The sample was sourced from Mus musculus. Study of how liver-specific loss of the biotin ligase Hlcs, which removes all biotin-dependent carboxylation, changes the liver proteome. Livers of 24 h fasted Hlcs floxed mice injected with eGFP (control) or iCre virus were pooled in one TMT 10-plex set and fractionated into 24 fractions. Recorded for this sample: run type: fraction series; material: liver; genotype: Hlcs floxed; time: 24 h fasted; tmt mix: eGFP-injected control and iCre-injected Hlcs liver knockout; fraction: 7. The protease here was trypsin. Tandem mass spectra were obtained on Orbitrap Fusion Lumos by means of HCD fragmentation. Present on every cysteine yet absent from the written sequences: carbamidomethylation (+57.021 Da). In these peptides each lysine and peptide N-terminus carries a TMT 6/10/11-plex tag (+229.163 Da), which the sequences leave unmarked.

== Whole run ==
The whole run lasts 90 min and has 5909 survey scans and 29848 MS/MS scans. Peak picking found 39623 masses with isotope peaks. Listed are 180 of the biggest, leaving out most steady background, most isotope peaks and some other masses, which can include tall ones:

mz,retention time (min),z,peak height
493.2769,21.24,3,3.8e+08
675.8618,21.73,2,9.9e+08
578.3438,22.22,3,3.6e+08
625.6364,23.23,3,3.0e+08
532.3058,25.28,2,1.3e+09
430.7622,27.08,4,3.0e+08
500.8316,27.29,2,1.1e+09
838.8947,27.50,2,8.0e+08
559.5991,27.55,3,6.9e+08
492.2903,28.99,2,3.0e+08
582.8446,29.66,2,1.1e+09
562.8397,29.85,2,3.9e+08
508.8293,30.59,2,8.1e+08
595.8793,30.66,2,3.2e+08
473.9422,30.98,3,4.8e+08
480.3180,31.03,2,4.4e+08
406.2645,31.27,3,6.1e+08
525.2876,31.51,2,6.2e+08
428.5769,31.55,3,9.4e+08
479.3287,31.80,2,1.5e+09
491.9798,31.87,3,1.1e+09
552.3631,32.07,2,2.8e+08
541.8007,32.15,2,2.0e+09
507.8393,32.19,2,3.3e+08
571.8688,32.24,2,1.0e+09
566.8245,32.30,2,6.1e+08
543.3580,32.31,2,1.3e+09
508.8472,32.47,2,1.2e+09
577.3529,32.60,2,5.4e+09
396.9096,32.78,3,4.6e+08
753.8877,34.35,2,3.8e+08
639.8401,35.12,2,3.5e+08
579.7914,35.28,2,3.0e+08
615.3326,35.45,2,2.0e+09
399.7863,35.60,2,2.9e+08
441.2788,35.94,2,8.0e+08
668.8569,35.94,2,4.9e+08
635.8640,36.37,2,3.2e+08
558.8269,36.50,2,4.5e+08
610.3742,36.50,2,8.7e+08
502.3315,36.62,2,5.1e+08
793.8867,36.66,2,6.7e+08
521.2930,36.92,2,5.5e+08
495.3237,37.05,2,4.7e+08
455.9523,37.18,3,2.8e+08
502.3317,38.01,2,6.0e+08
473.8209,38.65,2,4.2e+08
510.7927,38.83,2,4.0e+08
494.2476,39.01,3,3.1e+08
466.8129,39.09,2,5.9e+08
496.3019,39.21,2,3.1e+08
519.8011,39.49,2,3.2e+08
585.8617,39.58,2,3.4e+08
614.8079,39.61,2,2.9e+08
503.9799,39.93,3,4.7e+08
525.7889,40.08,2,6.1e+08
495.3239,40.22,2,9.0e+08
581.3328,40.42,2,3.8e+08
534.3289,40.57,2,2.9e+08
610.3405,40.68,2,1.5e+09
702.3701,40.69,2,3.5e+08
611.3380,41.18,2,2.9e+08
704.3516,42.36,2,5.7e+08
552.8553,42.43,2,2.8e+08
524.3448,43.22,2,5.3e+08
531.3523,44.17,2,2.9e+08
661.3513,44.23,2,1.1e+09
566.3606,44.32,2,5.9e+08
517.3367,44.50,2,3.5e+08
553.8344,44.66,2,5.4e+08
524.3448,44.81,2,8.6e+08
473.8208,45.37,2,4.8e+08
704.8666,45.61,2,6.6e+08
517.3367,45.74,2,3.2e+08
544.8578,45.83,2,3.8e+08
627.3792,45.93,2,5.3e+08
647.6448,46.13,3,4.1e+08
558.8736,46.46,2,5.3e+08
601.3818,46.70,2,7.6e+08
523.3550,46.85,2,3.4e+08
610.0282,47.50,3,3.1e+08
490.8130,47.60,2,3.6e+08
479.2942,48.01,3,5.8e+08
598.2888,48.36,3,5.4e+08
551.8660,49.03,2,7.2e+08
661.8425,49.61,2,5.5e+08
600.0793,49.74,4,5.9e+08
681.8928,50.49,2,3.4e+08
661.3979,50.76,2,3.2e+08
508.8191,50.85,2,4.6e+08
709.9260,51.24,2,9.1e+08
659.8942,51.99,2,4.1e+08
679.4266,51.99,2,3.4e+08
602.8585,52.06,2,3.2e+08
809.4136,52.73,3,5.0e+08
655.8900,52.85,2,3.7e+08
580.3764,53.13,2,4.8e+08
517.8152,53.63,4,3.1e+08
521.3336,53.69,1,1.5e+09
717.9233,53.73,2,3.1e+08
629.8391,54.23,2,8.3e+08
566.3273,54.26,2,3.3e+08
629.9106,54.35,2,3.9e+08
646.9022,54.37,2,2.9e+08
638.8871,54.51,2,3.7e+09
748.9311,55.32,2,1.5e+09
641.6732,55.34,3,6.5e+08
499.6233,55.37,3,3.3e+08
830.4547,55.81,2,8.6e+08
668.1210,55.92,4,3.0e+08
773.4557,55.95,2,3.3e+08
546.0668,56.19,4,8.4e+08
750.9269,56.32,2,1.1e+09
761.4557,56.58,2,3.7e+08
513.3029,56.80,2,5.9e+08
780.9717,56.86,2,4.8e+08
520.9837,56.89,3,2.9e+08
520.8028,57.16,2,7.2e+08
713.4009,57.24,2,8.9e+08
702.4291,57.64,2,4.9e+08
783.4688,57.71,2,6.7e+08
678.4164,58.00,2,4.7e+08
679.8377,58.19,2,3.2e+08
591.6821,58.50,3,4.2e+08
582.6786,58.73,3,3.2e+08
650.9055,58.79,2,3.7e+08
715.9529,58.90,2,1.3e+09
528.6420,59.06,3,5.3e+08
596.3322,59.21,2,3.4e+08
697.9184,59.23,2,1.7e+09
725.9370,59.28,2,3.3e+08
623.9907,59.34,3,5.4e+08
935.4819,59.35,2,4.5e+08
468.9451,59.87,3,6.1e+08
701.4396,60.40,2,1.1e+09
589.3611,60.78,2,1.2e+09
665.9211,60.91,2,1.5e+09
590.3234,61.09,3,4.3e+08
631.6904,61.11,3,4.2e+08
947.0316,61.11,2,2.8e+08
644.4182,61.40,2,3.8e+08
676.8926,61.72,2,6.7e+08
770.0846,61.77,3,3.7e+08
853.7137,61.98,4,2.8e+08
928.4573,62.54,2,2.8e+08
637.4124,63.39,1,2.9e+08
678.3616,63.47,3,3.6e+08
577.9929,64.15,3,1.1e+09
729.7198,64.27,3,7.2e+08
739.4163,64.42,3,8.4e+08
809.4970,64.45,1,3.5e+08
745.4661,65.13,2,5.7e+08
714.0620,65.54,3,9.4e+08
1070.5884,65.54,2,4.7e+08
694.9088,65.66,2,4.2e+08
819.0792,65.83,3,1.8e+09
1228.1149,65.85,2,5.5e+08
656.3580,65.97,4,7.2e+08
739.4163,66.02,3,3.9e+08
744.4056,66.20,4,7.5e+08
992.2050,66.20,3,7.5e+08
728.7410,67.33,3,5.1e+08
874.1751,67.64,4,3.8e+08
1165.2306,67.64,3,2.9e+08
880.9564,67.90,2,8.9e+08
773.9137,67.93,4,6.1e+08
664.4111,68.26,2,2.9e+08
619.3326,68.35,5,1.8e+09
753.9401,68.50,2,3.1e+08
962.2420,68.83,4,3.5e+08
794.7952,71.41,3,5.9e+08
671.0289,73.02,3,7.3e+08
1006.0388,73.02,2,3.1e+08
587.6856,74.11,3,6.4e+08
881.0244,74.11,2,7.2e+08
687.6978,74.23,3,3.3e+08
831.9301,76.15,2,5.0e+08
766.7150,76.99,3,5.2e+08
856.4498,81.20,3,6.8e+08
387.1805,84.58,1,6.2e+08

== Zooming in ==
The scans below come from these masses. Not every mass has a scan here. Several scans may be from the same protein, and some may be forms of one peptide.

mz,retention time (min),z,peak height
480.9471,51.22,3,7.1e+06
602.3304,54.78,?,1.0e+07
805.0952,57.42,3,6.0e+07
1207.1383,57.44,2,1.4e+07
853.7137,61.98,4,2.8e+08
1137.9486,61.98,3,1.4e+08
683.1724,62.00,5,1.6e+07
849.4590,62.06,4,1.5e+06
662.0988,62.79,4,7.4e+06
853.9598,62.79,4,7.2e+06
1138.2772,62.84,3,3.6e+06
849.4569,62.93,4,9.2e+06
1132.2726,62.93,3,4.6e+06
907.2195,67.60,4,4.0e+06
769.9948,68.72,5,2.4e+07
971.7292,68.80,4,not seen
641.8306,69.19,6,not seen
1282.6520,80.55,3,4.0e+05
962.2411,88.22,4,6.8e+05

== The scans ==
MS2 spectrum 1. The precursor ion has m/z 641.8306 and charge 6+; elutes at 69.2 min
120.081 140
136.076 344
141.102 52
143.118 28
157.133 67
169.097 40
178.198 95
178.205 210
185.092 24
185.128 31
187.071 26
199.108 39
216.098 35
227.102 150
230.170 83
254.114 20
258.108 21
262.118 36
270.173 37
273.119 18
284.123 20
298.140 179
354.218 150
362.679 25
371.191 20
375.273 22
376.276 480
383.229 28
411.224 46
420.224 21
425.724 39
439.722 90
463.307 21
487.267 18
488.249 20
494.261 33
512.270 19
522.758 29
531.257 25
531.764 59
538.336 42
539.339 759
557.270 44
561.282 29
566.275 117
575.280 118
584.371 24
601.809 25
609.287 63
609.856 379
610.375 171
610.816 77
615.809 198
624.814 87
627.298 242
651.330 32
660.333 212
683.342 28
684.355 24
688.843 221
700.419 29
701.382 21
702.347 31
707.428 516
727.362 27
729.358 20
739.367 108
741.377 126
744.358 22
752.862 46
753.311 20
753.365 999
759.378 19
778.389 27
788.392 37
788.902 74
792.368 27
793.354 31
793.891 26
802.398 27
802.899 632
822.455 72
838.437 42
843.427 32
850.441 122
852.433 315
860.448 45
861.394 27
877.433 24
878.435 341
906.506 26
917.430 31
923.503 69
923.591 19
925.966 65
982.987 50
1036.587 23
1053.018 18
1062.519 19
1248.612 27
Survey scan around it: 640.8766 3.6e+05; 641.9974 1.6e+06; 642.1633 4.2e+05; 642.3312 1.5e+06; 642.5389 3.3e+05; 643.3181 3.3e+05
Suggested sequence: GYSFGHPSSVAGEVVFNTGLGGYPEALTDPAYK
Conf.: very strong
Other contenders: none found
Source protein: Carbamoyl-phosphate synthase [ammonia], mitochondrial (Cps1, Q8C196)
What each peak is: y_1 at 376.276, y_2 at 539.339, y_2 2+ at 270.173, y_3 at 610.375, y_4 at 707.428, y_4 2+ at 354.218, y_5 at 822.455, y_6 at 923.503, y_7 at 1036.587, b_4 at 684.355, b_5 at 741.377, b_6 at 878.435, b_6 2+ at 439.722, b_7 2+ at 488.249, b_8 at 1062.519, b_8 2+ at 531.764, b_9 2+ at 575.280, b_10 at 1248.612, b_10 2+ at 624.814, b_11 2+ at 660.333, b_12 2+ at 688.843, b_13 2+ at 753.365, b_14 2+ at 802.899, b_15 2+ at 852.433, b_16 2+ at 925.966, b_17 2+ at 982.987, b_8-H2O 2+ at 522.758, b_9-H2O 2+ at 566.275, b_10-H2O 2+ at 615.809, b_11-H2O 2+ at 651.330, b_13-H2O 2+ at 744.358, b_14-H2O 2+ at 793.891, b_15-H2O 2+ at 843.427, b_19-H2O 2+ at 1053.018, a_6 at 850.441, int(PA-CO) at 141.102, int(AL-CO) at 157.133, int(PA) at 169.097, int(PS) at 185.092, int(AL) at 185.128, int(GE) at 187.071, int(PE-CO) at 199.108, int(NT) at 216.098, int(PE) at 227.102, int(AGE) at 258.108, int(FN) at 262.118, int(NTG) at 273.119, int(DPA) at 284.123, int(PEA) at 298.140, int(PSSV) at 371.191, int(PEAL) at 411.224, int(PEALT) at 512.270, int(PEALTD) at 627.298, Imm-F at 120.081, Imm-Y at 136.076, whole tag at 230.170

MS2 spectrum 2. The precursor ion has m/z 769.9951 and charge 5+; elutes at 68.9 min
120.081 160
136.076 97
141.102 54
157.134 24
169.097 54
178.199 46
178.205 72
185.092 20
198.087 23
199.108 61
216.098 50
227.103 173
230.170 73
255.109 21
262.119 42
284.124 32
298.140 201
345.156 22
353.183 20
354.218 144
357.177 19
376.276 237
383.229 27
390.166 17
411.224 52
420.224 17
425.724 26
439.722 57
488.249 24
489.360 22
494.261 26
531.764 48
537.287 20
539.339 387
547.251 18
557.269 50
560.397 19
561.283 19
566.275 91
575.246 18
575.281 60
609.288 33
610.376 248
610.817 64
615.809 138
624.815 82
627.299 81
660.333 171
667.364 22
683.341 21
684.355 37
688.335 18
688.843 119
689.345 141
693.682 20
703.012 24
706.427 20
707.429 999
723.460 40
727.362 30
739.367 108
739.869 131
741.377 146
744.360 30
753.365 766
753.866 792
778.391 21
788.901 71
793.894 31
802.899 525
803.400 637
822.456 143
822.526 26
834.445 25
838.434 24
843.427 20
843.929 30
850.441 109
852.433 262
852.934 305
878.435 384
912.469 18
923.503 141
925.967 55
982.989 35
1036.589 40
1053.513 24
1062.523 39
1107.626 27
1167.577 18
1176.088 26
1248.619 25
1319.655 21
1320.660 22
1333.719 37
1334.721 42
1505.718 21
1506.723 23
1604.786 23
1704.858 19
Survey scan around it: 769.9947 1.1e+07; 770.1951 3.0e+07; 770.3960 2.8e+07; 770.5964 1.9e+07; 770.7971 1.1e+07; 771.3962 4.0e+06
The same neutral mass as scan 1, in a different charge state and at about the same time. Recurring here: that scan's y_1, y_2, y_3, y_4, y_4 2+, y_5, y_6 and y_7.
Suggested sequence: GYSFGHPSSVAGEVVFNTGLGGYPEALTDPAYK
Conf.: very strong
Other contenders: none found
Source protein: Carbamoyl-phosphate synthase [ammonia], mitochondrial (Cps1, Q8C196)
What each peak is: y_1 at 376.276, y_2 at 539.339, y_3 at 610.376, y_4 at 707.429, y_4 2+ at 354.218, y_5 at 822.456, y_6 at 923.503, y_7 at 1036.589, y_8 at 1107.626, y_10 at 1333.719, y_10 2+ at 667.364, b_3 at 537.287, b_4 at 684.355, b_5 at 741.377, b_6 at 878.435, b_6 2+ at 439.722, b_7 2+ at 488.249, b_8 at 1062.523, b_8 2+ at 531.764, b_9 2+ at 575.281, b_10 at 1248.619, b_10 2+ at 624.815, b_11 at 1319.655, b_11 2+ at 660.333, b_12 2+ at 688.843, b_13 at 1505.718, b_13 2+ at 753.365, b_14 at 1604.786, b_14 2+ at 802.899, b_15 2+ at 852.433, b_16 2+ at 925.967, b_17 2+ at 982.989, b_9-H2O 2+ at 566.275, b_10-H2O 2+ at 615.809, b_13-H2O 2+ at 744.360, b_14-H2O 2+ at 793.894, b_15-H2O 2+ at 843.427, b_19-NH3 2+ at 1053.513, a_6 at 850.441, int(PA-CO) at 141.102, int(PA) at 169.097, int(PS) at 185.092, int(NT-H2O) at 198.087, int(PE-CO) at 199.108, int(NT) at 216.098, int(PE) at 227.103, int(FN) at 262.119, int(DPA) at 284.124, int(PEA) at 298.140, int(VAGE) at 357.177, int(YPE) at 390.166, int(PEAL) at 411.224, int(PEALTD) at 627.299, Imm-F at 120.081, Imm-Y at 136.076, whole tag at 230.170, b_12 2+ M+1 at 689.345, b_13 2+ M+1 at 753.866, b_14 2+ M+1 at 803.400, b_15-H2O 2+ M+1 at 843.929, b_15 2+ M+1 at 852.934, b_11 M+1 at 1320.660, y_10 M+1 at 1334.721, b_13 M+1 at 1506.723

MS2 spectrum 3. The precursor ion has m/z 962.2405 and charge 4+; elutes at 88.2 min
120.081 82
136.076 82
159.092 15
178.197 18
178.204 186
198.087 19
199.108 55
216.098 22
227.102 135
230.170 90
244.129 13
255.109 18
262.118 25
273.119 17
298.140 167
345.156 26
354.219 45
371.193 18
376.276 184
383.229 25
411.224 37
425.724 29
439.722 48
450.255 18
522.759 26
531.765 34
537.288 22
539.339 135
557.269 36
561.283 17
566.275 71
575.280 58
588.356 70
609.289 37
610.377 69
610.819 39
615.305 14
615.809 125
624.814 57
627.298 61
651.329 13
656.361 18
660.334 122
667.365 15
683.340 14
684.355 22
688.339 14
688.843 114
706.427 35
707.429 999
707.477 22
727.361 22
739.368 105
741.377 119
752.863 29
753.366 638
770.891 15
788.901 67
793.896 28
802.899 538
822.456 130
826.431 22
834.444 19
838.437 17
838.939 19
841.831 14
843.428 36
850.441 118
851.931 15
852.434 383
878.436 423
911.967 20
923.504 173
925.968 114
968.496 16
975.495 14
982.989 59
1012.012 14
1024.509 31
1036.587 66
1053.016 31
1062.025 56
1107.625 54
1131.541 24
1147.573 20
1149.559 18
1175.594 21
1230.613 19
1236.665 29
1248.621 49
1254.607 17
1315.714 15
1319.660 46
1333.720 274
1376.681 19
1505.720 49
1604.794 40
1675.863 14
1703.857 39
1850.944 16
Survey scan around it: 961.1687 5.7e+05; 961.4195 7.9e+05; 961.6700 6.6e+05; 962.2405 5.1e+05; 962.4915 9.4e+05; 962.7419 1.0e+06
The same neutral mass as scan 2, in a different charge state, but 19 min later. The peaks in common include scan 2's y_4, y_4 2+, y_5, y_6, y_7, y_8, y_10 and y_10 2+.
Suggested sequence: GYSFGHPSSVAGEVVFNTGLGGYPEALTDPAYK
Conf.: very strong
Other contenders: none found
Source protein: Carbamoyl-phosphate synthase [ammonia], mitochondrial (Cps1, Q8C196)
What each peak is: y_1 at 376.276, y_2 at 539.339, y_3 at 610.377, y_4 at 707.429, y_4 2+ at 354.219, y_5 at 822.456, y_6 at 923.504, y_7 at 1036.587, y_8 at 1107.625, y_9 at 1236.665, y_10 at 1333.720, y_10 2+ at 667.365, b_2 at 450.255, b_3 at 537.288, b_4 at 684.355, b_5 at 741.377, b_6 at 878.436, b_6 2+ at 439.722, b_7 at 975.495, b_8 2+ at 531.765, b_9 at 1149.559, b_9 2+ at 575.280, b_10 at 1248.621, b_10 2+ at 624.814, b_11 at 1319.660, b_11 2+ at 660.334, b_12 at 1376.681, b_12 2+ at 688.843, b_13 at 1505.720, b_13 2+ at 753.366, b_14 at 1604.794, b_14 2+ at 802.899, b_15 at 1703.857, b_15 2+ at 852.434, b_16 at 1850.944, b_16 2+ at 925.968, b_17 2+ at 982.989, b_19 2+ at 1062.025, b_22 2+ at 1175.594, y_10-H2O at 1315.714, b_8-H2O 2+ at 522.759, b_9-H2O at 1131.541, b_9-H2O 2+ at 566.275, b_10-H2O at 1230.613, b_10-H2O 2+ at 615.809, b_11-H2O 2+ at 651.329, b_14-H2O 2+ at 793.896, b_15-H2O 2+ at 843.428, b_18-H2O 2+ at 1024.509, b_19-H2O 2+ at 1053.016, a_4 at 656.361, a_6 at 850.441, a_15 at 1675.863, int(NT-H2O) at 198.087, int(PE-CO) at 199.108, int(NT) at 216.098, int(PE) at 227.102, int(NTG-H2O) at 255.109, int(FN) at 262.118, int(NTG) at 273.119, int(PEA) at 298.140, int(PSSV) at 371.193, int(PEAL) at 411.224, int(PEALTD) at 627.298, Imm-F at 120.081, Imm-Y at 136.076, whole tag at 230.170

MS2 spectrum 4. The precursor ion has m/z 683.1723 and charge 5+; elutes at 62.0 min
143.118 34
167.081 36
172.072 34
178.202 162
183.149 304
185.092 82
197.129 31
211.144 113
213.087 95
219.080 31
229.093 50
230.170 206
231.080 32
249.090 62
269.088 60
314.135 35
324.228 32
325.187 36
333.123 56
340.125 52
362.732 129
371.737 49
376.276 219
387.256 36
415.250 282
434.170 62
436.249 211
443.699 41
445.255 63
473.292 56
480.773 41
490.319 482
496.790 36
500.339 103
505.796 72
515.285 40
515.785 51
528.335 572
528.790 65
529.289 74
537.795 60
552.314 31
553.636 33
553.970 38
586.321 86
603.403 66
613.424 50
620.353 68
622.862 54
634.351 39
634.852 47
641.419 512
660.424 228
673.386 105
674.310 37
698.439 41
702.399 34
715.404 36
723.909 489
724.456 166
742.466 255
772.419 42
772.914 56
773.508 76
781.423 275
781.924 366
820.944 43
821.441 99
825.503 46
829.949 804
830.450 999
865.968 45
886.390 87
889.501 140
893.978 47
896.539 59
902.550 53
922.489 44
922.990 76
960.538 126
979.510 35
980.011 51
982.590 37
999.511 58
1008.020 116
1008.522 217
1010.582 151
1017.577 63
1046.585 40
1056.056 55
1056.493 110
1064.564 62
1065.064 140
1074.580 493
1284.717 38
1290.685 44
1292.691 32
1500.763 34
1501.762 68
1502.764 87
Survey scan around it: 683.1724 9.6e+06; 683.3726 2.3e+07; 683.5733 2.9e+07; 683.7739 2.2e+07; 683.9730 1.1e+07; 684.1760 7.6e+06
Suggested sequence: GQILTM(ox)ANPIIGNGGAPDTTARDELGLNK
Conf.: very strong
Other contenders: none found
Source protein: Carbamoyl-phosphate synthase [ammonia], mitochondrial (Cps1, Q8C196)
What each peak is: y_1 at 376.276, y_2 at 490.319, y_3 at 603.403, y_4 at 660.424, y_5 at 773.508, y_5 2+ at 387.256, y_6 at 902.550, y_7 at 1017.577, y_9 2+ at 622.862, y_10 2+ at 673.386, y_11 2+ at 723.909, y_12 2+ at 781.423, y_13 2+ at 829.949, y_13 3+ at 553.636, y_15 2+ at 893.978, y_16 2+ at 922.489, y_17 2+ at 979.510, y_18 2+ at 1008.020, y_19 2+ at 1064.564, b_2 at 415.250, b_3 at 528.335, b_4 at 641.419, b_5 at 742.466, b_6 at 889.501, b_7 at 960.538, b_8 at 1074.580, b_10 at 1284.717, y_2-NH3 at 473.292, y_12-H2O 2+ at 772.419, y_12-NH3 2+ at 772.914, y_13-H2O 2+ at 820.944, y_13-NH3 2+ at 821.441, y_18-NH3 2+ at 999.511, y_19-NH3 2+ at 1056.056, b_5-H2O at 724.456, b_6-CH4SO at 825.503, b_7-CH4SO at 896.539, b_8-CH4SO at 1010.582, a_3 at 500.339, a_4 at 613.424, a_8 at 1046.585, int(GN) at 172.072, int(PI-CO) at 183.149, int(PD-CO) at 185.092, int(PI) at 211.144, int(PD) at 213.087, int(M(ox)A) at 219.080, int(GNG) at 229.093, int(TM(ox)-H2O) at 231.080, int(TM(ox)) at 249.090, int(PDT) at 314.135, int(PII) at 324.228, int(NPI) at 325.187, int(M(ox)AN) at 333.123, int(TM(ox)AN) at 434.170, int(PIIGNG) at 552.314, whole tag at 230.170, y_13 3+ M+1 at 553.970, y_12 2+ M+1 at 781.924, y_13 2+ M+1 at 830.450, y_16 2+ M+1 at 922.990, y_17 2+ M+1 at 980.011, y_18 2+ M+1 at 1008.522, y_19 2+ M+1 at 1065.064

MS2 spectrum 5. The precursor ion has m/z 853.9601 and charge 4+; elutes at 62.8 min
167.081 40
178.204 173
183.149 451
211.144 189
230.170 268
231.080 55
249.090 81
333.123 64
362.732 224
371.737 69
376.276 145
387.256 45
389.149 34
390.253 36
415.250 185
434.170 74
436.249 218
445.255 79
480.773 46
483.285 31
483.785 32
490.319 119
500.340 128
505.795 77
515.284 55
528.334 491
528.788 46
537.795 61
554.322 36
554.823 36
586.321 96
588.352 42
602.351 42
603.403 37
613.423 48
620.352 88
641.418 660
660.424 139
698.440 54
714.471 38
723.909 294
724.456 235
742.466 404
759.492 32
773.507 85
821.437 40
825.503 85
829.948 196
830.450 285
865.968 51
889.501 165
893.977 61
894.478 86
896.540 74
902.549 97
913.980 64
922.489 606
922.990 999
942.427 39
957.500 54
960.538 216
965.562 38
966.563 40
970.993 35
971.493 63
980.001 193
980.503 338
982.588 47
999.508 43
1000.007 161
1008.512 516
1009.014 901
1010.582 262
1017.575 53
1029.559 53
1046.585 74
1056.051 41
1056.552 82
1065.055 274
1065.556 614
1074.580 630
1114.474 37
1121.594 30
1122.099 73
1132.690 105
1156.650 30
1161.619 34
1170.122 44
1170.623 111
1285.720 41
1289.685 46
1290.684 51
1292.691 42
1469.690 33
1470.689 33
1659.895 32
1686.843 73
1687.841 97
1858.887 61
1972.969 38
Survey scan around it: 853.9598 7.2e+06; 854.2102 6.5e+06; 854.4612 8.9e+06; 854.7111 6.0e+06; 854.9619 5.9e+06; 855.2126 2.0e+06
Relative to scan 4, the neutral mass is about 0.99 Da heavier. Shared peaks include scan 4's y_5, y_5 2+, y_6, y_7, y_11 2+, y_13 2+, y_15 2+ and y_16 2+. Moved by the same mass, divided by the ion's charge: that scan's y_17 2+ to 980.001, y_18 2+ to 1008.512, y_19 2+ to 1065.055.
Suggested sequence: GQILTM(ox)ANPIIGN(deam)GGAPDTTARDELGLNK
Conf.: strong
Other contenders: none found
Source protein: Carbamoyl-phosphate synthase [ammonia], mitochondrial (Cps1, Q8C196)
What each peak is: y_1 at 376.276, y_2 at 490.319, y_3 at 603.403, y_4 at 660.424, y_5 at 773.507, y_5 2+ at 387.256, y_6 at 902.549, y_7 at 1017.575, y_11 2+ at 723.909, y_13 2+ at 829.948, y_15 2+ at 893.977, y_16 2+ at 922.489, y_17 2+ at 980.001, y_18 2+ at 1008.512, y_19 2+ at 1065.055, y_20 2+ at 1121.594, y_21 2+ at 1170.122, b_2 at 415.250, b_3 at 528.334, b_4 at 641.418, b_5 at 742.466, b_6 at 889.501, b_7 at 960.538, b_8 at 1074.580, y_8-NH3 at 1156.650, y_13-NH3 2+ at 821.437, y_16-NH3 2+ at 913.980, y_17-H2O 2+ at 970.993, y_17-NH3 2+ at 971.493, y_18-H2O 2+ at 999.508, y_18-NH3 2+ at 1000.007, y_19-H2O 2+ at 1056.051, y_21-NH3 2+ at 1161.619, b_5-H2O at 724.456, b_6-CH4SO at 825.503, b_7-CH4SO at 896.540, b_8-CH4SO at 1010.582, a_3 at 500.340, a_4 at 613.423, a_5 at 714.471, a_8 at 1046.585, int(PI-CO) at 183.149, int(PI) at 211.144, int(TM(ox)-H2O) at 231.080, int(TM(ox)) at 249.090, int(M(ox)AN) at 333.123, int(TM(ox)AN) at 434.170, whole tag at 230.170, y_13 2+ M+1 at 830.450, y_15 2+ M+1 at 894.478, y_16 2+ M+1 at 922.990, y_17 2+ M+1 at 980.503, y_18 2+ M+1 at 1009.014, y_19-H2O 2+ M+1 at 1056.552, y_19 2+ M+1 at 1065.556, y_20 2+ M+1 at 1122.099, y_21 2+ M+1 at 1170.623

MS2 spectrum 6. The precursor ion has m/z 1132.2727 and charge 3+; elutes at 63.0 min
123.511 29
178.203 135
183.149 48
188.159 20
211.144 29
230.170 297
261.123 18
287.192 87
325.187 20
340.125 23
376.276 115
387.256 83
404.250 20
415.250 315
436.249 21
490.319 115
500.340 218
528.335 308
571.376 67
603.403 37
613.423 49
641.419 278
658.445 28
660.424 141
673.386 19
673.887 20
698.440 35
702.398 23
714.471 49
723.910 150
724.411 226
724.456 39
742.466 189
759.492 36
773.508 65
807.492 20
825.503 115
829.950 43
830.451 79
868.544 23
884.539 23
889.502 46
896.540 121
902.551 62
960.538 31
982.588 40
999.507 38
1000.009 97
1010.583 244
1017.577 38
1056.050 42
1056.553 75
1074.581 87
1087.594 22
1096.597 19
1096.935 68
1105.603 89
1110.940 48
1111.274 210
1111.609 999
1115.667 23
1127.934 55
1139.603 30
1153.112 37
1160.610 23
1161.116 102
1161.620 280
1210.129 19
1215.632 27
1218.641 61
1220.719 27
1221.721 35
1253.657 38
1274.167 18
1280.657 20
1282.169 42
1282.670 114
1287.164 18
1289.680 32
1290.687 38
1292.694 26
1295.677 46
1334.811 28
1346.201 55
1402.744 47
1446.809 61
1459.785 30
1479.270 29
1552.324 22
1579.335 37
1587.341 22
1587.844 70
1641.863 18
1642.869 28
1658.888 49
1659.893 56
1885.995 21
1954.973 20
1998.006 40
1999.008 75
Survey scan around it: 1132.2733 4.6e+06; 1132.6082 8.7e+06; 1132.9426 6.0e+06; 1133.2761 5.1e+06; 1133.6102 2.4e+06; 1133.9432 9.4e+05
Against scan 4, this peptide measures about 17.03 Da lighter. Recurring here: scan 4's y_4, y_5, y_5 2+, y_6, y_7, y_10 2+, y_11 2+ and y_13 2+. Shifted by that mass, divided by the ion's charge: that scan's y_18 2+ to 999.507, y_19 2+ to 1056.050.
Suggested sequence: GQILTM(ox)ANPIIGN(-nh3)GGAPDTTARDELGLNK
Conf.: moderate
Other contenders: none found
Source protein: Carbamoyl-phosphate synthase [ammonia], mitochondrial (Cps1, Q8C196), if the peptide is right
What each peak is: y_1 at 376.276, y_2 at 490.319, y_3 at 603.403, y_4 at 660.424, y_5 at 773.508, y_5 2+ at 387.256, y_6 at 902.551, y_7 at 1017.577, y_10 2+ at 673.386, y_11 at 1446.809, y_11 2+ at 723.910, y_13 at 1658.888, y_13 2+ at 829.950, y_18 at 1998.006, y_18 2+ at 999.507, y_19 2+ at 1056.050, y_21 2+ at 1161.116, y_23 2+ at 1253.657, b_1 at 287.192, b_2 at 415.250, b_3 at 528.335, b_4 at 641.419, b_5 at 742.466, b_6 at 889.502, b_7 at 960.538, b_8 at 1074.581, y_6-H2O at 884.539, y_13-NH3 at 1641.863, b_5-H2O at 724.456, b_6-CH4SO at 825.503, b_7-CH4SO at 896.540, b_8-CH4SO at 1010.583, b_10-CH4SO at 1220.719, a_3 at 500.340, a_4 at 613.423, a_5 at 714.471, precursor-CH4SO 3+ at 1110.940, int(NPI) at 325.187, whole tag at 230.170, y_10 2+ M+1 at 673.887, y_11 2+ M+1 at 724.411, y_13 2+ M+1 at 830.451, y_19 2+ M+1 at 1056.553, b_10-CH4SO M+1 at 1221.721, y_13-NH3 M+1 at 1642.869, y_13 M+1 at 1659.893, y_18 M+1 at 1999.008

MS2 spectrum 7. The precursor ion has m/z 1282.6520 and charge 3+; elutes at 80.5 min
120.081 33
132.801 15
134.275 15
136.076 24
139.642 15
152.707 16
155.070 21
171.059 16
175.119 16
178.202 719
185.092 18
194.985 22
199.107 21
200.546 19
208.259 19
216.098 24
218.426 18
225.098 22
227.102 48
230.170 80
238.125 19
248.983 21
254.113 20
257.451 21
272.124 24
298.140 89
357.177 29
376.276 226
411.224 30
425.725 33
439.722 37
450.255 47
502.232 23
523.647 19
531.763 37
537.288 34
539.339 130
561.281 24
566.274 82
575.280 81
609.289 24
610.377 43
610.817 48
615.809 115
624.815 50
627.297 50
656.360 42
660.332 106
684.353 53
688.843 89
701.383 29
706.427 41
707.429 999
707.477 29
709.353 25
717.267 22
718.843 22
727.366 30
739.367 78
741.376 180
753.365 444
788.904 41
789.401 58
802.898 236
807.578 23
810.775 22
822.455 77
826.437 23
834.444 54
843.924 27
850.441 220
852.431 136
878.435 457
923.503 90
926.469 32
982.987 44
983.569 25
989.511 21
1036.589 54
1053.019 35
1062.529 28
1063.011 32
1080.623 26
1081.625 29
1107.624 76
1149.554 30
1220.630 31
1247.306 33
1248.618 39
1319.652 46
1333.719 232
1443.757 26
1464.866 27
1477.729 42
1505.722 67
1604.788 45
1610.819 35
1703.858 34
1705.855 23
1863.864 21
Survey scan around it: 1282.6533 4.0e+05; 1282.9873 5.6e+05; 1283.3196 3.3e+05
The same neutral mass as scan 3, at another charge, but 8 min earlier. Recurring here: scan 3's y_2, y_3, y_4, y_5, y_6, y_7, y_8 and y_10.
Suggested sequence: GYSFGHPSSVAGEVVFNTGLGGYPEALTDPAYK
Conf.: very strong
Other contenders: none found
Source protein: Carbamoyl-phosphate synthase [ammonia], mitochondrial (Cps1, Q8C196)
What each peak is: y_1 at 376.276, y_2 at 539.339, y_3 at 610.377, y_4 at 707.429, y_5 at 822.455, y_6 at 923.503, y_7 at 1036.589, y_8 at 1107.624, y_10 at 1333.719, y_13 at 1610.819, b_2 at 450.255, b_3 at 537.288, b_4 at 684.353, b_5 at 741.376, b_6 at 878.435, b_6 2+ at 439.722, b_8 at 1062.529, b_8 2+ at 531.763, b_9 at 1149.554, b_9 2+ at 575.280, b_10 at 1248.618, b_10 2+ at 624.815, b_11 at 1319.652, b_11 2+ at 660.332, b_12 2+ at 688.843, b_13 at 1505.722, b_13 2+ at 753.365, b_14 at 1604.788, b_14 2+ at 802.898, b_15 at 1703.858, b_15 2+ at 852.431, b_17 2+ at 982.987, y_17-H2O 2+ at 989.511, b_9-H2O 2+ at 566.274, b_10-H2O 2+ at 615.809, b_19-H2O 2+ at 1053.019, a_4 at 656.360, a_6 at 850.441, a_10 at 1220.630, a_13 at 1477.729, int(PS) at 185.092, int(PE-CO) at 199.107, int(NT) at 216.098, int(PE) at 227.102, int(PSS-H2O) at 254.113, int(PSS) at 272.124, int(PEA) at 298.140, int(VAGE) at 357.177, int(PEAL) at 411.224, int(PEALTD) at 627.297, Imm-F at 120.081, Imm-Y at 136.076, whole tag at 230.170

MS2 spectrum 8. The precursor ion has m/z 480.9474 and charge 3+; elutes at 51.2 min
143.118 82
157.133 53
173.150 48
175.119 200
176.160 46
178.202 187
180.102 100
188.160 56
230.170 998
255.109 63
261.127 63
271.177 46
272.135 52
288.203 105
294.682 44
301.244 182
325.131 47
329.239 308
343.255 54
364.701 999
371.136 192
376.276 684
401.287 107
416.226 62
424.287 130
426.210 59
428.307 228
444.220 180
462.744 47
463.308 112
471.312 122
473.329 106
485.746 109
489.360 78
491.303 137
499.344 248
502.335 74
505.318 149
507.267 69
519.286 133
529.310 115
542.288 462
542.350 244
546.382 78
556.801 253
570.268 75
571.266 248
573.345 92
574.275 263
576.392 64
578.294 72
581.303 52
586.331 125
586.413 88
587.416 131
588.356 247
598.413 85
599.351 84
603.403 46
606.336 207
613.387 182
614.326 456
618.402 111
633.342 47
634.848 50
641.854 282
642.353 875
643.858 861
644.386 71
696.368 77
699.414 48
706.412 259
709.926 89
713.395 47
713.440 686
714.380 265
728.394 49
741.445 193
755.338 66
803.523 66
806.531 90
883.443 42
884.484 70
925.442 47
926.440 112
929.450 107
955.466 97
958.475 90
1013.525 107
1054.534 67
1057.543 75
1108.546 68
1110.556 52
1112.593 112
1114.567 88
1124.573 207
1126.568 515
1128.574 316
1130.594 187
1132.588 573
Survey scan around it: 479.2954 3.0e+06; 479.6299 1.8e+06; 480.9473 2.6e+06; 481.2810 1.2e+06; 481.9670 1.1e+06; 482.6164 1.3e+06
Suggested sequence: VVAVDCGIK + a sodium ion in place of a proton (+21.982 Da) (site open)
Conf.: strong
Other contenders: none found
Source protein: Carbamoyl-phosphate synthase [ammonia], mitochondrial (Cps1, Q8C196)
What each peak is: y_1 at 376.276, y_2 at 489.360, y_3 at 546.382, y_4 at 706.412, y_7 at 1013.525, y_7 2+ at 507.267, y_8 at 1112.593, y_8 2+ at 556.801, b_1 at 329.239, b_2 at 428.307, b_3 at 499.344, b_4 at 598.413, y_6-H2O 2+ at 462.744, a_1 at 301.244, whole tag at 230.170

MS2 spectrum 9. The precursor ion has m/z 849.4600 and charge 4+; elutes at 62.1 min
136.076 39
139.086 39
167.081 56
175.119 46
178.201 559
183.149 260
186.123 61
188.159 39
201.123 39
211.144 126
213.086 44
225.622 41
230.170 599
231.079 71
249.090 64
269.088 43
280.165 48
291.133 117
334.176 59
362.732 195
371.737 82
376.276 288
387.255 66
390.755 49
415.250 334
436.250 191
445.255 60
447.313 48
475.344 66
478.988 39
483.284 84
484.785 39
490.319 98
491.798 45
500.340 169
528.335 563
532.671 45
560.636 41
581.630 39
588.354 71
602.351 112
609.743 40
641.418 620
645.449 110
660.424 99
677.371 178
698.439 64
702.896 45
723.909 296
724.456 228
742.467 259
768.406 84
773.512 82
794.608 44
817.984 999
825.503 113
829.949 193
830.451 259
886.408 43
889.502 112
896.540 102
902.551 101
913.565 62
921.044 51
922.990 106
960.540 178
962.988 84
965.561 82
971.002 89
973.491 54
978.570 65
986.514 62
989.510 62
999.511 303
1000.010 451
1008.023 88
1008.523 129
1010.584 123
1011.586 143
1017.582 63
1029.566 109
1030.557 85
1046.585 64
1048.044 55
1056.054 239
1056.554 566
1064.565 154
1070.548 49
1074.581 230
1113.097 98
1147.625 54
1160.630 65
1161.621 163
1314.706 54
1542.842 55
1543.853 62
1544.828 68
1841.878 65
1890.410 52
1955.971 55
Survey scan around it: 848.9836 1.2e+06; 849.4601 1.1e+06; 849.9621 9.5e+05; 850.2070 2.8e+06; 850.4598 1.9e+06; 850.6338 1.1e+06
Suggested sequence: no peptide assigned

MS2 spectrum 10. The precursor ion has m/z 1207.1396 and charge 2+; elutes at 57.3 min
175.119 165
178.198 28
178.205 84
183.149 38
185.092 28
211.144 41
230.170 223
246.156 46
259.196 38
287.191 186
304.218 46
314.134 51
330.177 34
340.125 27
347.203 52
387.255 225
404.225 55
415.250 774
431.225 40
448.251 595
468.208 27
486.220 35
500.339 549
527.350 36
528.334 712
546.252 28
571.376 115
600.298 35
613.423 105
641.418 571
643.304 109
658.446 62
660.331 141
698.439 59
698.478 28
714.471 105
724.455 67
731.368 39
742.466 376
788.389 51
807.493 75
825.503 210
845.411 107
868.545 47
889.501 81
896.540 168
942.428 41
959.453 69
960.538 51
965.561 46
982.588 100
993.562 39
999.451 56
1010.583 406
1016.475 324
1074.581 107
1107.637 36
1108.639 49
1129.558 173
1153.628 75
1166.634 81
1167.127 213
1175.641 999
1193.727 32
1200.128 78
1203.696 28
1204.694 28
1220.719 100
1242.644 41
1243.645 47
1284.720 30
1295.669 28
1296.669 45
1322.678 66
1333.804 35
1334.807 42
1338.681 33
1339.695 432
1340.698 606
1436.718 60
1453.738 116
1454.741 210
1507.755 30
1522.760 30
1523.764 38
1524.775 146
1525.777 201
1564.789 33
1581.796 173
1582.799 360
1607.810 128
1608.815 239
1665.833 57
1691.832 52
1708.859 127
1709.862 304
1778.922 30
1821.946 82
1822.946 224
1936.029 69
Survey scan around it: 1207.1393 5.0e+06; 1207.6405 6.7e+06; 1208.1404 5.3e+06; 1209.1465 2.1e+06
Relative to scan 4, this peptide measures about 998.56 Da lighter. The peaks in common include scan 4's b_2, b_3, b_4, b_5, b_6, b_7, b_8 and b_10.
Suggested sequence: GQILTM(ox)ANPIIGNGGAPDTTAR
Conf.: very strong
Other contenders: none found
Source protein: Carbamoyl-phosphate synthase [ammonia], mitochondrial (Cps1, Q8C196)
What each peak is: y_1 at 175.119, y_2 at 246.156, y_3 at 347.203, y_4 at 448.251, y_6 at 660.331, y_7 at 731.368, y_8 at 788.389, y_9 at 845.411, y_10 at 959.453, y_11 at 1016.475, y_12 at 1129.558, y_13 at 1242.644, y_14 at 1339.695, y_15 at 1453.738, y_16 at 1524.775, b_1 at 287.191, b_2 at 415.250, b_3 at 528.334, b_4 at 641.418, b_5 at 742.466, b_6 at 889.501, b_7 at 960.538, b_8 at 1074.581, b_10 at 1284.720, y_3-NH3 at 330.177, y_4-NH3 at 431.225, y_5-NH3 at 546.252, y_6-NH3 at 643.304, y_10-NH3 at 942.428, y_11-NH3 at 999.451, y_14-NH3 at 1322.678, y_15-NH3 at 1436.718, y_16-NH3 at 1507.755, y_17-CH4SO at 1607.810, y_18-CH4SO at 1708.859, y_19-CH4SO at 1821.946, b_5-H2O at 724.455, b_6-CH4SO at 825.503, b_7-CH4SO at 896.540, b_8-CH4SO at 1010.583, b_9-CH4SO at 1107.637, b_9-H2O at 1153.628, b_10-CH4SO at 1220.719, b_11-CH4SO at 1333.804, a_1 at 259.196, a_2 at 387.255, a_3 at 500.339, a_4 at 613.423, a_5 at 714.471, int(PI-CO) at 183.149, int(PI) at 211.144, int(PDT) at 314.134, int(PDTTA) at 486.220, whole tag at 230.170, b_9-CH4SO M+1 at 1108.639, y_13 M+1 at 1243.645, b_11-CH4SO M+1 at 1334.807, y_14 M+1 at 1340.698, y_16 M+1 at 1525.777, y_17-CH4SO M+1 at 1608.815

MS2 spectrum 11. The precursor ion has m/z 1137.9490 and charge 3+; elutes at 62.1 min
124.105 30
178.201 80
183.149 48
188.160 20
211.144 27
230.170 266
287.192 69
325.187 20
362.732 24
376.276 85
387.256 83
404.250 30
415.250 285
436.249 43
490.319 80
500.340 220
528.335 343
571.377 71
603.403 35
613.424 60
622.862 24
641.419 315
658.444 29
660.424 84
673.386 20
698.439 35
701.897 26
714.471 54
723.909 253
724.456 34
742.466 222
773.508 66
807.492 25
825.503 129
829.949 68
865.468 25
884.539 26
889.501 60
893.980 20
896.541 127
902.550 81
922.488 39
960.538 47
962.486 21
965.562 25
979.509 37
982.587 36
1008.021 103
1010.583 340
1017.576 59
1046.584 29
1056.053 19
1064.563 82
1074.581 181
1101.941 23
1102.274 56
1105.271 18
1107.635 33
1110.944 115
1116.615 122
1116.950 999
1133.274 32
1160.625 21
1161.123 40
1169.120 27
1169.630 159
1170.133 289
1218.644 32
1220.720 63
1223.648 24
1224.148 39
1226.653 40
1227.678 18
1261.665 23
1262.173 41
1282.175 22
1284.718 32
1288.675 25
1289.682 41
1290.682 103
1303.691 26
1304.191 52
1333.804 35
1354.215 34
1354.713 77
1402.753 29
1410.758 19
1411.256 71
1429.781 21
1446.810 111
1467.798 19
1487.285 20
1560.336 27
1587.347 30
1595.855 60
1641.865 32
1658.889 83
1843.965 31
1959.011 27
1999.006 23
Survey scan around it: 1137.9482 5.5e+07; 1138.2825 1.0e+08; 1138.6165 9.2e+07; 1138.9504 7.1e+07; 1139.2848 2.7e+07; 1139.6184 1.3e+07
The same neutral mass as scan 4, in a different charge state and at about the same time. The peaks in common include that scan's y_10 2+, y_11 2+, y_13 2+, y_15 2+, y_16 2+, y_17 2+, y_18 2+ and y_19 2+.
Suggested sequence: GQILTM(ox)ANPIIGNGGAPDTTARDELGLNK
Conf.: very strong
Other contenders: none found
Source protein: Carbamoyl-phosphate synthase [ammonia], mitochondrial (Cps1, Q8C196)
What each peak is: y_1 at 376.276, y_2 at 490.319, y_3 at 603.403, y_4 at 660.424, y_5 at 773.508, y_5 2+ at 387.256, y_6 at 902.550, y_7 at 1017.576, y_9 2+ at 622.862, y_10 2+ at 673.386, y_11 at 1446.810, y_11 2+ at 723.909, y_13 at 1658.889, y_13 2+ at 829.949, y_14 2+ at 865.468, y_15 2+ at 893.980, y_16 at 1843.965, y_16 2+ at 922.488, y_17 2+ at 979.509, y_18 2+ at 1008.021, y_19 2+ at 1064.563, y_21 2+ at 1169.630, y_22 2+ at 1226.653, y_23 2+ at 1262.173, b_1 at 287.192, b_2 at 415.250, b_3 at 528.335, b_4 at 641.419, b_5 at 742.466, b_6 at 889.501, b_7 at 960.538, b_8 at 1074.581, b_10 at 1284.718, y_6-H2O at 884.539, y_9-NH3 at 1227.678, y_11-NH3 at 1429.781, y_13-NH3 at 1641.865, y_19-NH3 2+ at 1056.053, y_21-H2O 2+ at 1160.625, y_21-NH3 2+ at 1161.123, b_5-H2O at 724.456, b_6-CH4SO at 825.503, b_7-CH4SO at 896.541, b_8-CH4SO at 1010.583, b_9-CH4SO at 1107.635, b_10-CH4SO at 1220.720, b_11-CH4SO at 1333.804, a_3 at 500.340, a_4 at 613.424, a_5 at 714.471, a_8 at 1046.584, precursor-CH4SO 3+ at 1116.615, int(PI-CO) at 183.149, int(PI) at 211.144, int(NPI) at 325.187, whole tag at 230.170, y_21 2+ M+1 at 1170.133

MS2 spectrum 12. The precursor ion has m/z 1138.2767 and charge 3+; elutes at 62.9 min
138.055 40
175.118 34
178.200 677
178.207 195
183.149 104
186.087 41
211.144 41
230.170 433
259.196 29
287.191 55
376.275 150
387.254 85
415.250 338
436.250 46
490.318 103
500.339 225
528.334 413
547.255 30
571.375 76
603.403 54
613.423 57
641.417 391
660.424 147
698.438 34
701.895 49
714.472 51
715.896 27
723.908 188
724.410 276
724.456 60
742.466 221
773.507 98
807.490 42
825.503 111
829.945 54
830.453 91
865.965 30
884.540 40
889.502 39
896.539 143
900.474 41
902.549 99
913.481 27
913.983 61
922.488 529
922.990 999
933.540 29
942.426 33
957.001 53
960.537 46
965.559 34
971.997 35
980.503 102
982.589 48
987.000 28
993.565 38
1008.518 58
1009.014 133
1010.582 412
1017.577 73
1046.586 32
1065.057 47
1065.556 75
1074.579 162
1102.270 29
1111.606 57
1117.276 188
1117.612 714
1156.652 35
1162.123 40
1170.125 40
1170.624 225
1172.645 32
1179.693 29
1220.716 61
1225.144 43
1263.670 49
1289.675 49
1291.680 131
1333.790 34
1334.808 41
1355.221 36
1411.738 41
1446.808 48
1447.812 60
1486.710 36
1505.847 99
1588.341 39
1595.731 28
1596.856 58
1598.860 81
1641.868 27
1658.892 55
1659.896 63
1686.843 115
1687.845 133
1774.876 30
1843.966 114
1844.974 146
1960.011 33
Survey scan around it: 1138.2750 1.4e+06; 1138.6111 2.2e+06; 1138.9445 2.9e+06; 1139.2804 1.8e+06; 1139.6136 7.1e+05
Same neutral mass as scan 5, in a different charge state and at about the same time. Recurring here: that scan's y_6, y_7, y_11 2+, y_13 2+, y_16 2+, y_18 2+, y_19 2+ and y_21 2+.
Suggested sequence: GQILTM(ox)ANPIIGN(deam)GGAPDTTARDELGLNK
Conf.: strong
Other contenders: none found
Source protein: Carbamoyl-phosphate synthase [ammonia], mitochondrial (Cps1, Q8C196)
What each peak is: y_1 at 376.275, y_2 at 490.318, y_3 at 603.403, y_4 at 660.424, y_5 at 773.507, y_5 2+ at 387.254, y_6 at 902.549, y_7 at 1017.577, y_11 at 1446.808, y_11 2+ at 723.908, y_13 at 1658.892, y_13 2+ at 829.945, y_16 at 1843.966, y_16 2+ at 922.488, y_18 2+ at 1008.518, y_19 2+ at 1065.057, y_21 2+ at 1170.125, b_1 at 287.191, b_2 at 415.250, b_3 at 528.334, b_4 at 641.417, b_5 at 742.466, b_6 at 889.502, b_7 at 960.537, b_8 at 1074.579, y_6-H2O at 884.540, y_8-NH3 at 1156.652, y_13-NH3 at 1641.868, y_16-H2O 2+ at 913.481, y_16-NH3 2+ at 913.983, b_5-H2O at 724.456, b_6-CH4SO at 825.503, b_7-CH4SO at 896.539, b_8-CH4SO at 1010.582, b_10-CH4SO at 1220.716, b_13-CH4SO at 1505.847, a_1 at 259.196, a_3 at 500.339, a_4 at 613.423, a_5 at 714.472, a_8 at 1046.586, int(GGA) at 186.087, whole tag at 230.170, y_11 2+ M+1 at 724.410, y_13 2+ M+1 at 830.453, y_16 2+ M+1 at 922.990, y_18 2+ M+1 at 1009.014, y_19 2+ M+1 at 1065.556, y_11 M+1 at 1447.812, y_13 M+1 at 1659.896, y_16 M+1 at 1844.974

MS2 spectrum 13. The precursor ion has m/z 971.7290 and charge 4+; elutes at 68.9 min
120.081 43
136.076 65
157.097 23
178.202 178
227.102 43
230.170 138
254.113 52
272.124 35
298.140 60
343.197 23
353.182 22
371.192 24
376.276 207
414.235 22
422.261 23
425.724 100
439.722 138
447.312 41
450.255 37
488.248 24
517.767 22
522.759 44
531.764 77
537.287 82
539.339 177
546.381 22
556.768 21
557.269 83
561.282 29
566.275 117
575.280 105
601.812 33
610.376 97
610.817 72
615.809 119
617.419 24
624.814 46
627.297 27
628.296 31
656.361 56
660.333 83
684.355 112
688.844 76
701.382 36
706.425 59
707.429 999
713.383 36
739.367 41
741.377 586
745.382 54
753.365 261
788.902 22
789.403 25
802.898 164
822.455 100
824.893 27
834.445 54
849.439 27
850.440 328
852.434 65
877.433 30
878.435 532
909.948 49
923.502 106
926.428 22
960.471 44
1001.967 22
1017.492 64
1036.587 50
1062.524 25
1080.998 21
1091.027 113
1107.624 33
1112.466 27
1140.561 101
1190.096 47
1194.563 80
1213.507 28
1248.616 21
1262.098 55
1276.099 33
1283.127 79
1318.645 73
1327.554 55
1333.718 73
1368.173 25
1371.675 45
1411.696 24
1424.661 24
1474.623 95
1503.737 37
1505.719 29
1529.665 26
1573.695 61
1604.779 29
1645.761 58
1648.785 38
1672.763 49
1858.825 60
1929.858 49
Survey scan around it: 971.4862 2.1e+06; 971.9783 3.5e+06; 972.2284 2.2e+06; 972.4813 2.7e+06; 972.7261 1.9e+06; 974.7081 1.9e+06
Suggested sequence: not identified

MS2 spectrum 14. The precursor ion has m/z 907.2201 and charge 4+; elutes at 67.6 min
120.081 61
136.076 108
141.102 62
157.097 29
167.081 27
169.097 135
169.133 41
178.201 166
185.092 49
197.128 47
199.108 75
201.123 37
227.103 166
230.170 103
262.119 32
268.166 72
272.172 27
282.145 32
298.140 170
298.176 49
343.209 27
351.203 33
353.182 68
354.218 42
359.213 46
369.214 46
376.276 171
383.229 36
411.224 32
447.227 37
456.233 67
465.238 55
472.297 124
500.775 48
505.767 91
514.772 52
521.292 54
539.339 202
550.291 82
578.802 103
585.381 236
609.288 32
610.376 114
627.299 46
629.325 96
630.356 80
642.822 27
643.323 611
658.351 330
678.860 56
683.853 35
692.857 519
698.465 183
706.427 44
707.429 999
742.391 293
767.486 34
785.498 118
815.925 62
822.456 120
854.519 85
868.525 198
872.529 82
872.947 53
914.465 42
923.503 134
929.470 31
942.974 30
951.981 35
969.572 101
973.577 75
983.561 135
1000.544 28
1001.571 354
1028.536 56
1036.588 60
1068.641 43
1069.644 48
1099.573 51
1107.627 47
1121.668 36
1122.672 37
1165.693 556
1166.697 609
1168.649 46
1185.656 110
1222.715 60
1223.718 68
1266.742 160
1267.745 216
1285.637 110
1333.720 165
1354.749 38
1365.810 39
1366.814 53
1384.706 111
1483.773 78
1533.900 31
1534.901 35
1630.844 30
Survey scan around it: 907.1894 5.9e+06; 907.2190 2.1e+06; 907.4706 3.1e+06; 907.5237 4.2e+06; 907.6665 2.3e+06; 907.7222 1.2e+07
Compared with scan 3, this peptide measures about 220.08 Da lighter. Recurring here: scan 3's y_3, y_4, y_4 2+, y_5, y_6, y_7, y_8 and y_10. Moved by the same mass, divided by the ion's charge: scan 3's b_5 to 521.292 (b_3 here), b_6 to 658.351 (b_4 here), b_9 to 929.470 (b_7 here), b_9 2+ to 465.238 (b_7 2+ here), b_10 to 1028.536 (b_8 here).
Suggested sequence: SFGHPSSVAGEVVFNTGLGGYPEALTDPAYK
Conf.: very strong
Other contenders: none found
Source protein: Carbamoyl-phosphate synthase [ammonia], mitochondrial (Cps1, Q8C196)
What each peak is: y_1 at 376.276, y_2 at 539.339, y_3 at 610.376, y_4 at 707.429, y_4 2+ at 354.218, y_5 at 822.456, y_6 at 923.503, y_7 at 1036.588, y_8 at 1107.627, y_10 at 1333.720, b_3 at 521.292, b_4 at 658.351, b_7 at 929.470, b_7 2+ at 465.238, b_8 at 1028.536, b_8 2+ at 514.772, b_9 at 1099.573, b_9 2+ at 550.291, b_10 2+ at 578.802, b_11 at 1285.637, b_11 2+ at 643.323, b_12 at 1384.706, b_12 2+ at 692.857, b_13 at 1483.773, b_13 2+ at 742.391, b_14 at 1630.844, b_14 2+ at 815.925, b_15 2+ at 872.947, b_17 2+ at 951.981, b_7-H2O 2+ at 456.233, b_8-H2O 2+ at 505.767, b_12-H2O 2+ at 683.853, b_16-H2O 2+ at 914.465, b_17-H2O 2+ at 942.974, a_4 at 630.356, a_8 at 1000.544, int(PA-CO) at 141.102, int(PS-CO) at 157.097, int(PS-H2O) at 167.081, int(PA) at 169.097, int(PS) at 185.092, int(PE-CO) at 199.108, int(PE) at 227.103, int(FN) at 262.119, int(PEA) at 298.140, int(PEAL) at 411.224, int(PEALTD) at 627.299, Imm-F at 120.081, Imm-Y at 136.076, whole tag at 230.170

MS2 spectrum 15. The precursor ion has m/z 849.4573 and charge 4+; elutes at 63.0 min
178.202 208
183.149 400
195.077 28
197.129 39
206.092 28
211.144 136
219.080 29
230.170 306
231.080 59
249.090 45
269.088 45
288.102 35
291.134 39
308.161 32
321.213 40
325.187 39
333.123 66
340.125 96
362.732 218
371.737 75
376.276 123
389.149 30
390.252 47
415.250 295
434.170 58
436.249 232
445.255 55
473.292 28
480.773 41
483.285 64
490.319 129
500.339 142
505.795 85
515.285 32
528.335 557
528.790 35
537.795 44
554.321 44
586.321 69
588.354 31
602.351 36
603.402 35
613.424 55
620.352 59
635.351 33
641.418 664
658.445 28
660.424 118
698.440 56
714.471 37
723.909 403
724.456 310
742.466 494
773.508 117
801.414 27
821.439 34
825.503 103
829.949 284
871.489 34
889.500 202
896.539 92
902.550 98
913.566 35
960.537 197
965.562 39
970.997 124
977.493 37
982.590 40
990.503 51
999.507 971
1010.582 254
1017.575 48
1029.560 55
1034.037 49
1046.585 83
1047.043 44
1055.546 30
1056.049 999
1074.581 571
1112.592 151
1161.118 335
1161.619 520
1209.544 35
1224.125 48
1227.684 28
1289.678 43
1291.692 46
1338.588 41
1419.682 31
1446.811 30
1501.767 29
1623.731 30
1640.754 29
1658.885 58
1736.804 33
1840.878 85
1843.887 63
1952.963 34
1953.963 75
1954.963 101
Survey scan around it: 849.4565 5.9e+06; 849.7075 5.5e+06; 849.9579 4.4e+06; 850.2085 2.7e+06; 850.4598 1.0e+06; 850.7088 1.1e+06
Relative to scan 4, the neutral mass is about 17.03 Da lighter. The peaks in common include scan 4's y_2, y_3, y_4, y_5, y_6, y_7, y_11 2+ and y_13 2+. Shifted by that mass, divided by the ion's charge: scan 4's y_17 2+ to 970.997, y_18 2+ to 999.507, y_19 2+ to 1056.049.
Suggested sequence: GQILTM(ox)ANPIIGN(-nh3)GGAPDTTARDELGLNK
Conf.: moderate
Other contenders: none found
Source protein: Carbamoyl-phosphate synthase [ammonia], mitochondrial (Cps1, Q8C196), if the peptide is right
What each peak is: y_1 at 376.276, y_2 at 490.319, y_3 at 603.402, y_4 at 660.424, y_5 at 773.508, y_6 at 902.550, y_7 at 1017.575, y_11 at 1446.811, y_11 2+ at 723.909, y_13 at 1658.885, y_13 2+ at 829.949, y_17 2+ at 970.997, y_18 2+ at 999.507, y_19 2+ at 1056.049, y_20 2+ at 1112.592, y_21 2+ at 1161.118, b_2 at 415.250, b_3 at 528.335, b_4 at 641.418, b_5 at 742.466, b_6 at 889.500, b_7 at 960.537, b_8 at 1074.581, y_2-NH3 at 473.292, y_9-NH3 at 1227.684, y_13-NH3 2+ at 821.439, y_18-H2O 2+ at 990.503, y_19-H2O 2+ at 1047.043, b_5-H2O at 724.456, b_6-CH4SO at 825.503, b_6-H2O at 871.489, b_7-CH4SO at 896.539, b_8-CH4SO at 1010.582, b_28-NH3 2+ at 1501.767, a_3 at 500.339, a_4 at 613.424, a_5 at 714.471, a_8 at 1046.585, int(PI-CO) at 183.149, int(PI) at 211.144, int(M(ox)A) at 219.080, int(TM(ox)-H2O) at 231.080, int(TM(ox)) at 249.090, int(GN(-nh3)GG) at 269.088, int(NPI) at 325.187, int(M(ox)AN) at 333.123, int(TM(ox)AN) at 434.170, whole tag at 230.170, y_21 2+ M+1 at 1161.619

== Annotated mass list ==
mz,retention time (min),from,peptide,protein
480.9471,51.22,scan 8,VVAVDCGIK with a sodium ion in place of a proton (+21.982 Da); the site is not settled,Cps1
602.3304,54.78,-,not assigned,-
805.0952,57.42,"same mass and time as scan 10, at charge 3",GQILTM(ox)ANPIIGNGGAPDTTAR,Cps1
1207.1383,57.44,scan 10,GQILTM(ox)ANPIIGNGGAPDTTAR,Cps1
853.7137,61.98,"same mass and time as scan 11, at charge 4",GQILTM(ox)ANPIIGNGGAPDTTARDELGLNK,Cps1
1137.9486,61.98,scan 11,GQILTM(ox)ANPIIGNGGAPDTTARDELGLNK,Cps1
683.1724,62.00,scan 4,GQILTM(ox)ANPIIGNGGAPDTTARDELGLNK,Cps1
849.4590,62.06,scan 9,not assigned,-
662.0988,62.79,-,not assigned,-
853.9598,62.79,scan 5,GQILTM(ox)ANPIIGN(deam)GGAPDTTARDELGLNK,Cps1
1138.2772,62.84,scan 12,GQILTM(ox)ANPIIGN(deam)GGAPDTTARDELGLNK,Cps1
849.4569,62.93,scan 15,GQILTM(ox)ANPIIGN(-nh3)GGAPDTTARDELGLNK (uncertain),"Cps1, if the peptide is right"
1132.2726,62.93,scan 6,GQILTM(ox)ANPIIGN(-nh3)GGAPDTTARDELGLNK (uncertain),"Cps1, if the peptide is right"
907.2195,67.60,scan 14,SFGHPSSVAGEVVFNTGLGGYPEALTDPAYK,Cps1
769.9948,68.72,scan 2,GYSFGHPSSVAGEVVFNTGLGGYPEALTDPAYK,Cps1
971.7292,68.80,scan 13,not assigned,-
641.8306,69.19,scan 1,GYSFGHPSSVAGEVVFNTGLGGYPEALTDPAYK,Cps1
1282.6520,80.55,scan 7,GYSFGHPSSVAGEVVFNTGLGGYPEALTDPAYK,Cps1
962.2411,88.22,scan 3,GYSFGHPSSVAGEVVFNTGLGGYPEALTDPAYK,Cps1

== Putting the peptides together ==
- Scans 1, 2, 3, 4, 5, 7, 8, 10, 11, 12 and 14: 5 peptides of Carbamoyl-phosphate synthase [ammonia], mitochondrial (Cps1, Q8C196). These scans cover residues 58-119 and 220-228 of its 1500 residues. Scans 6 and 15 may belong here too.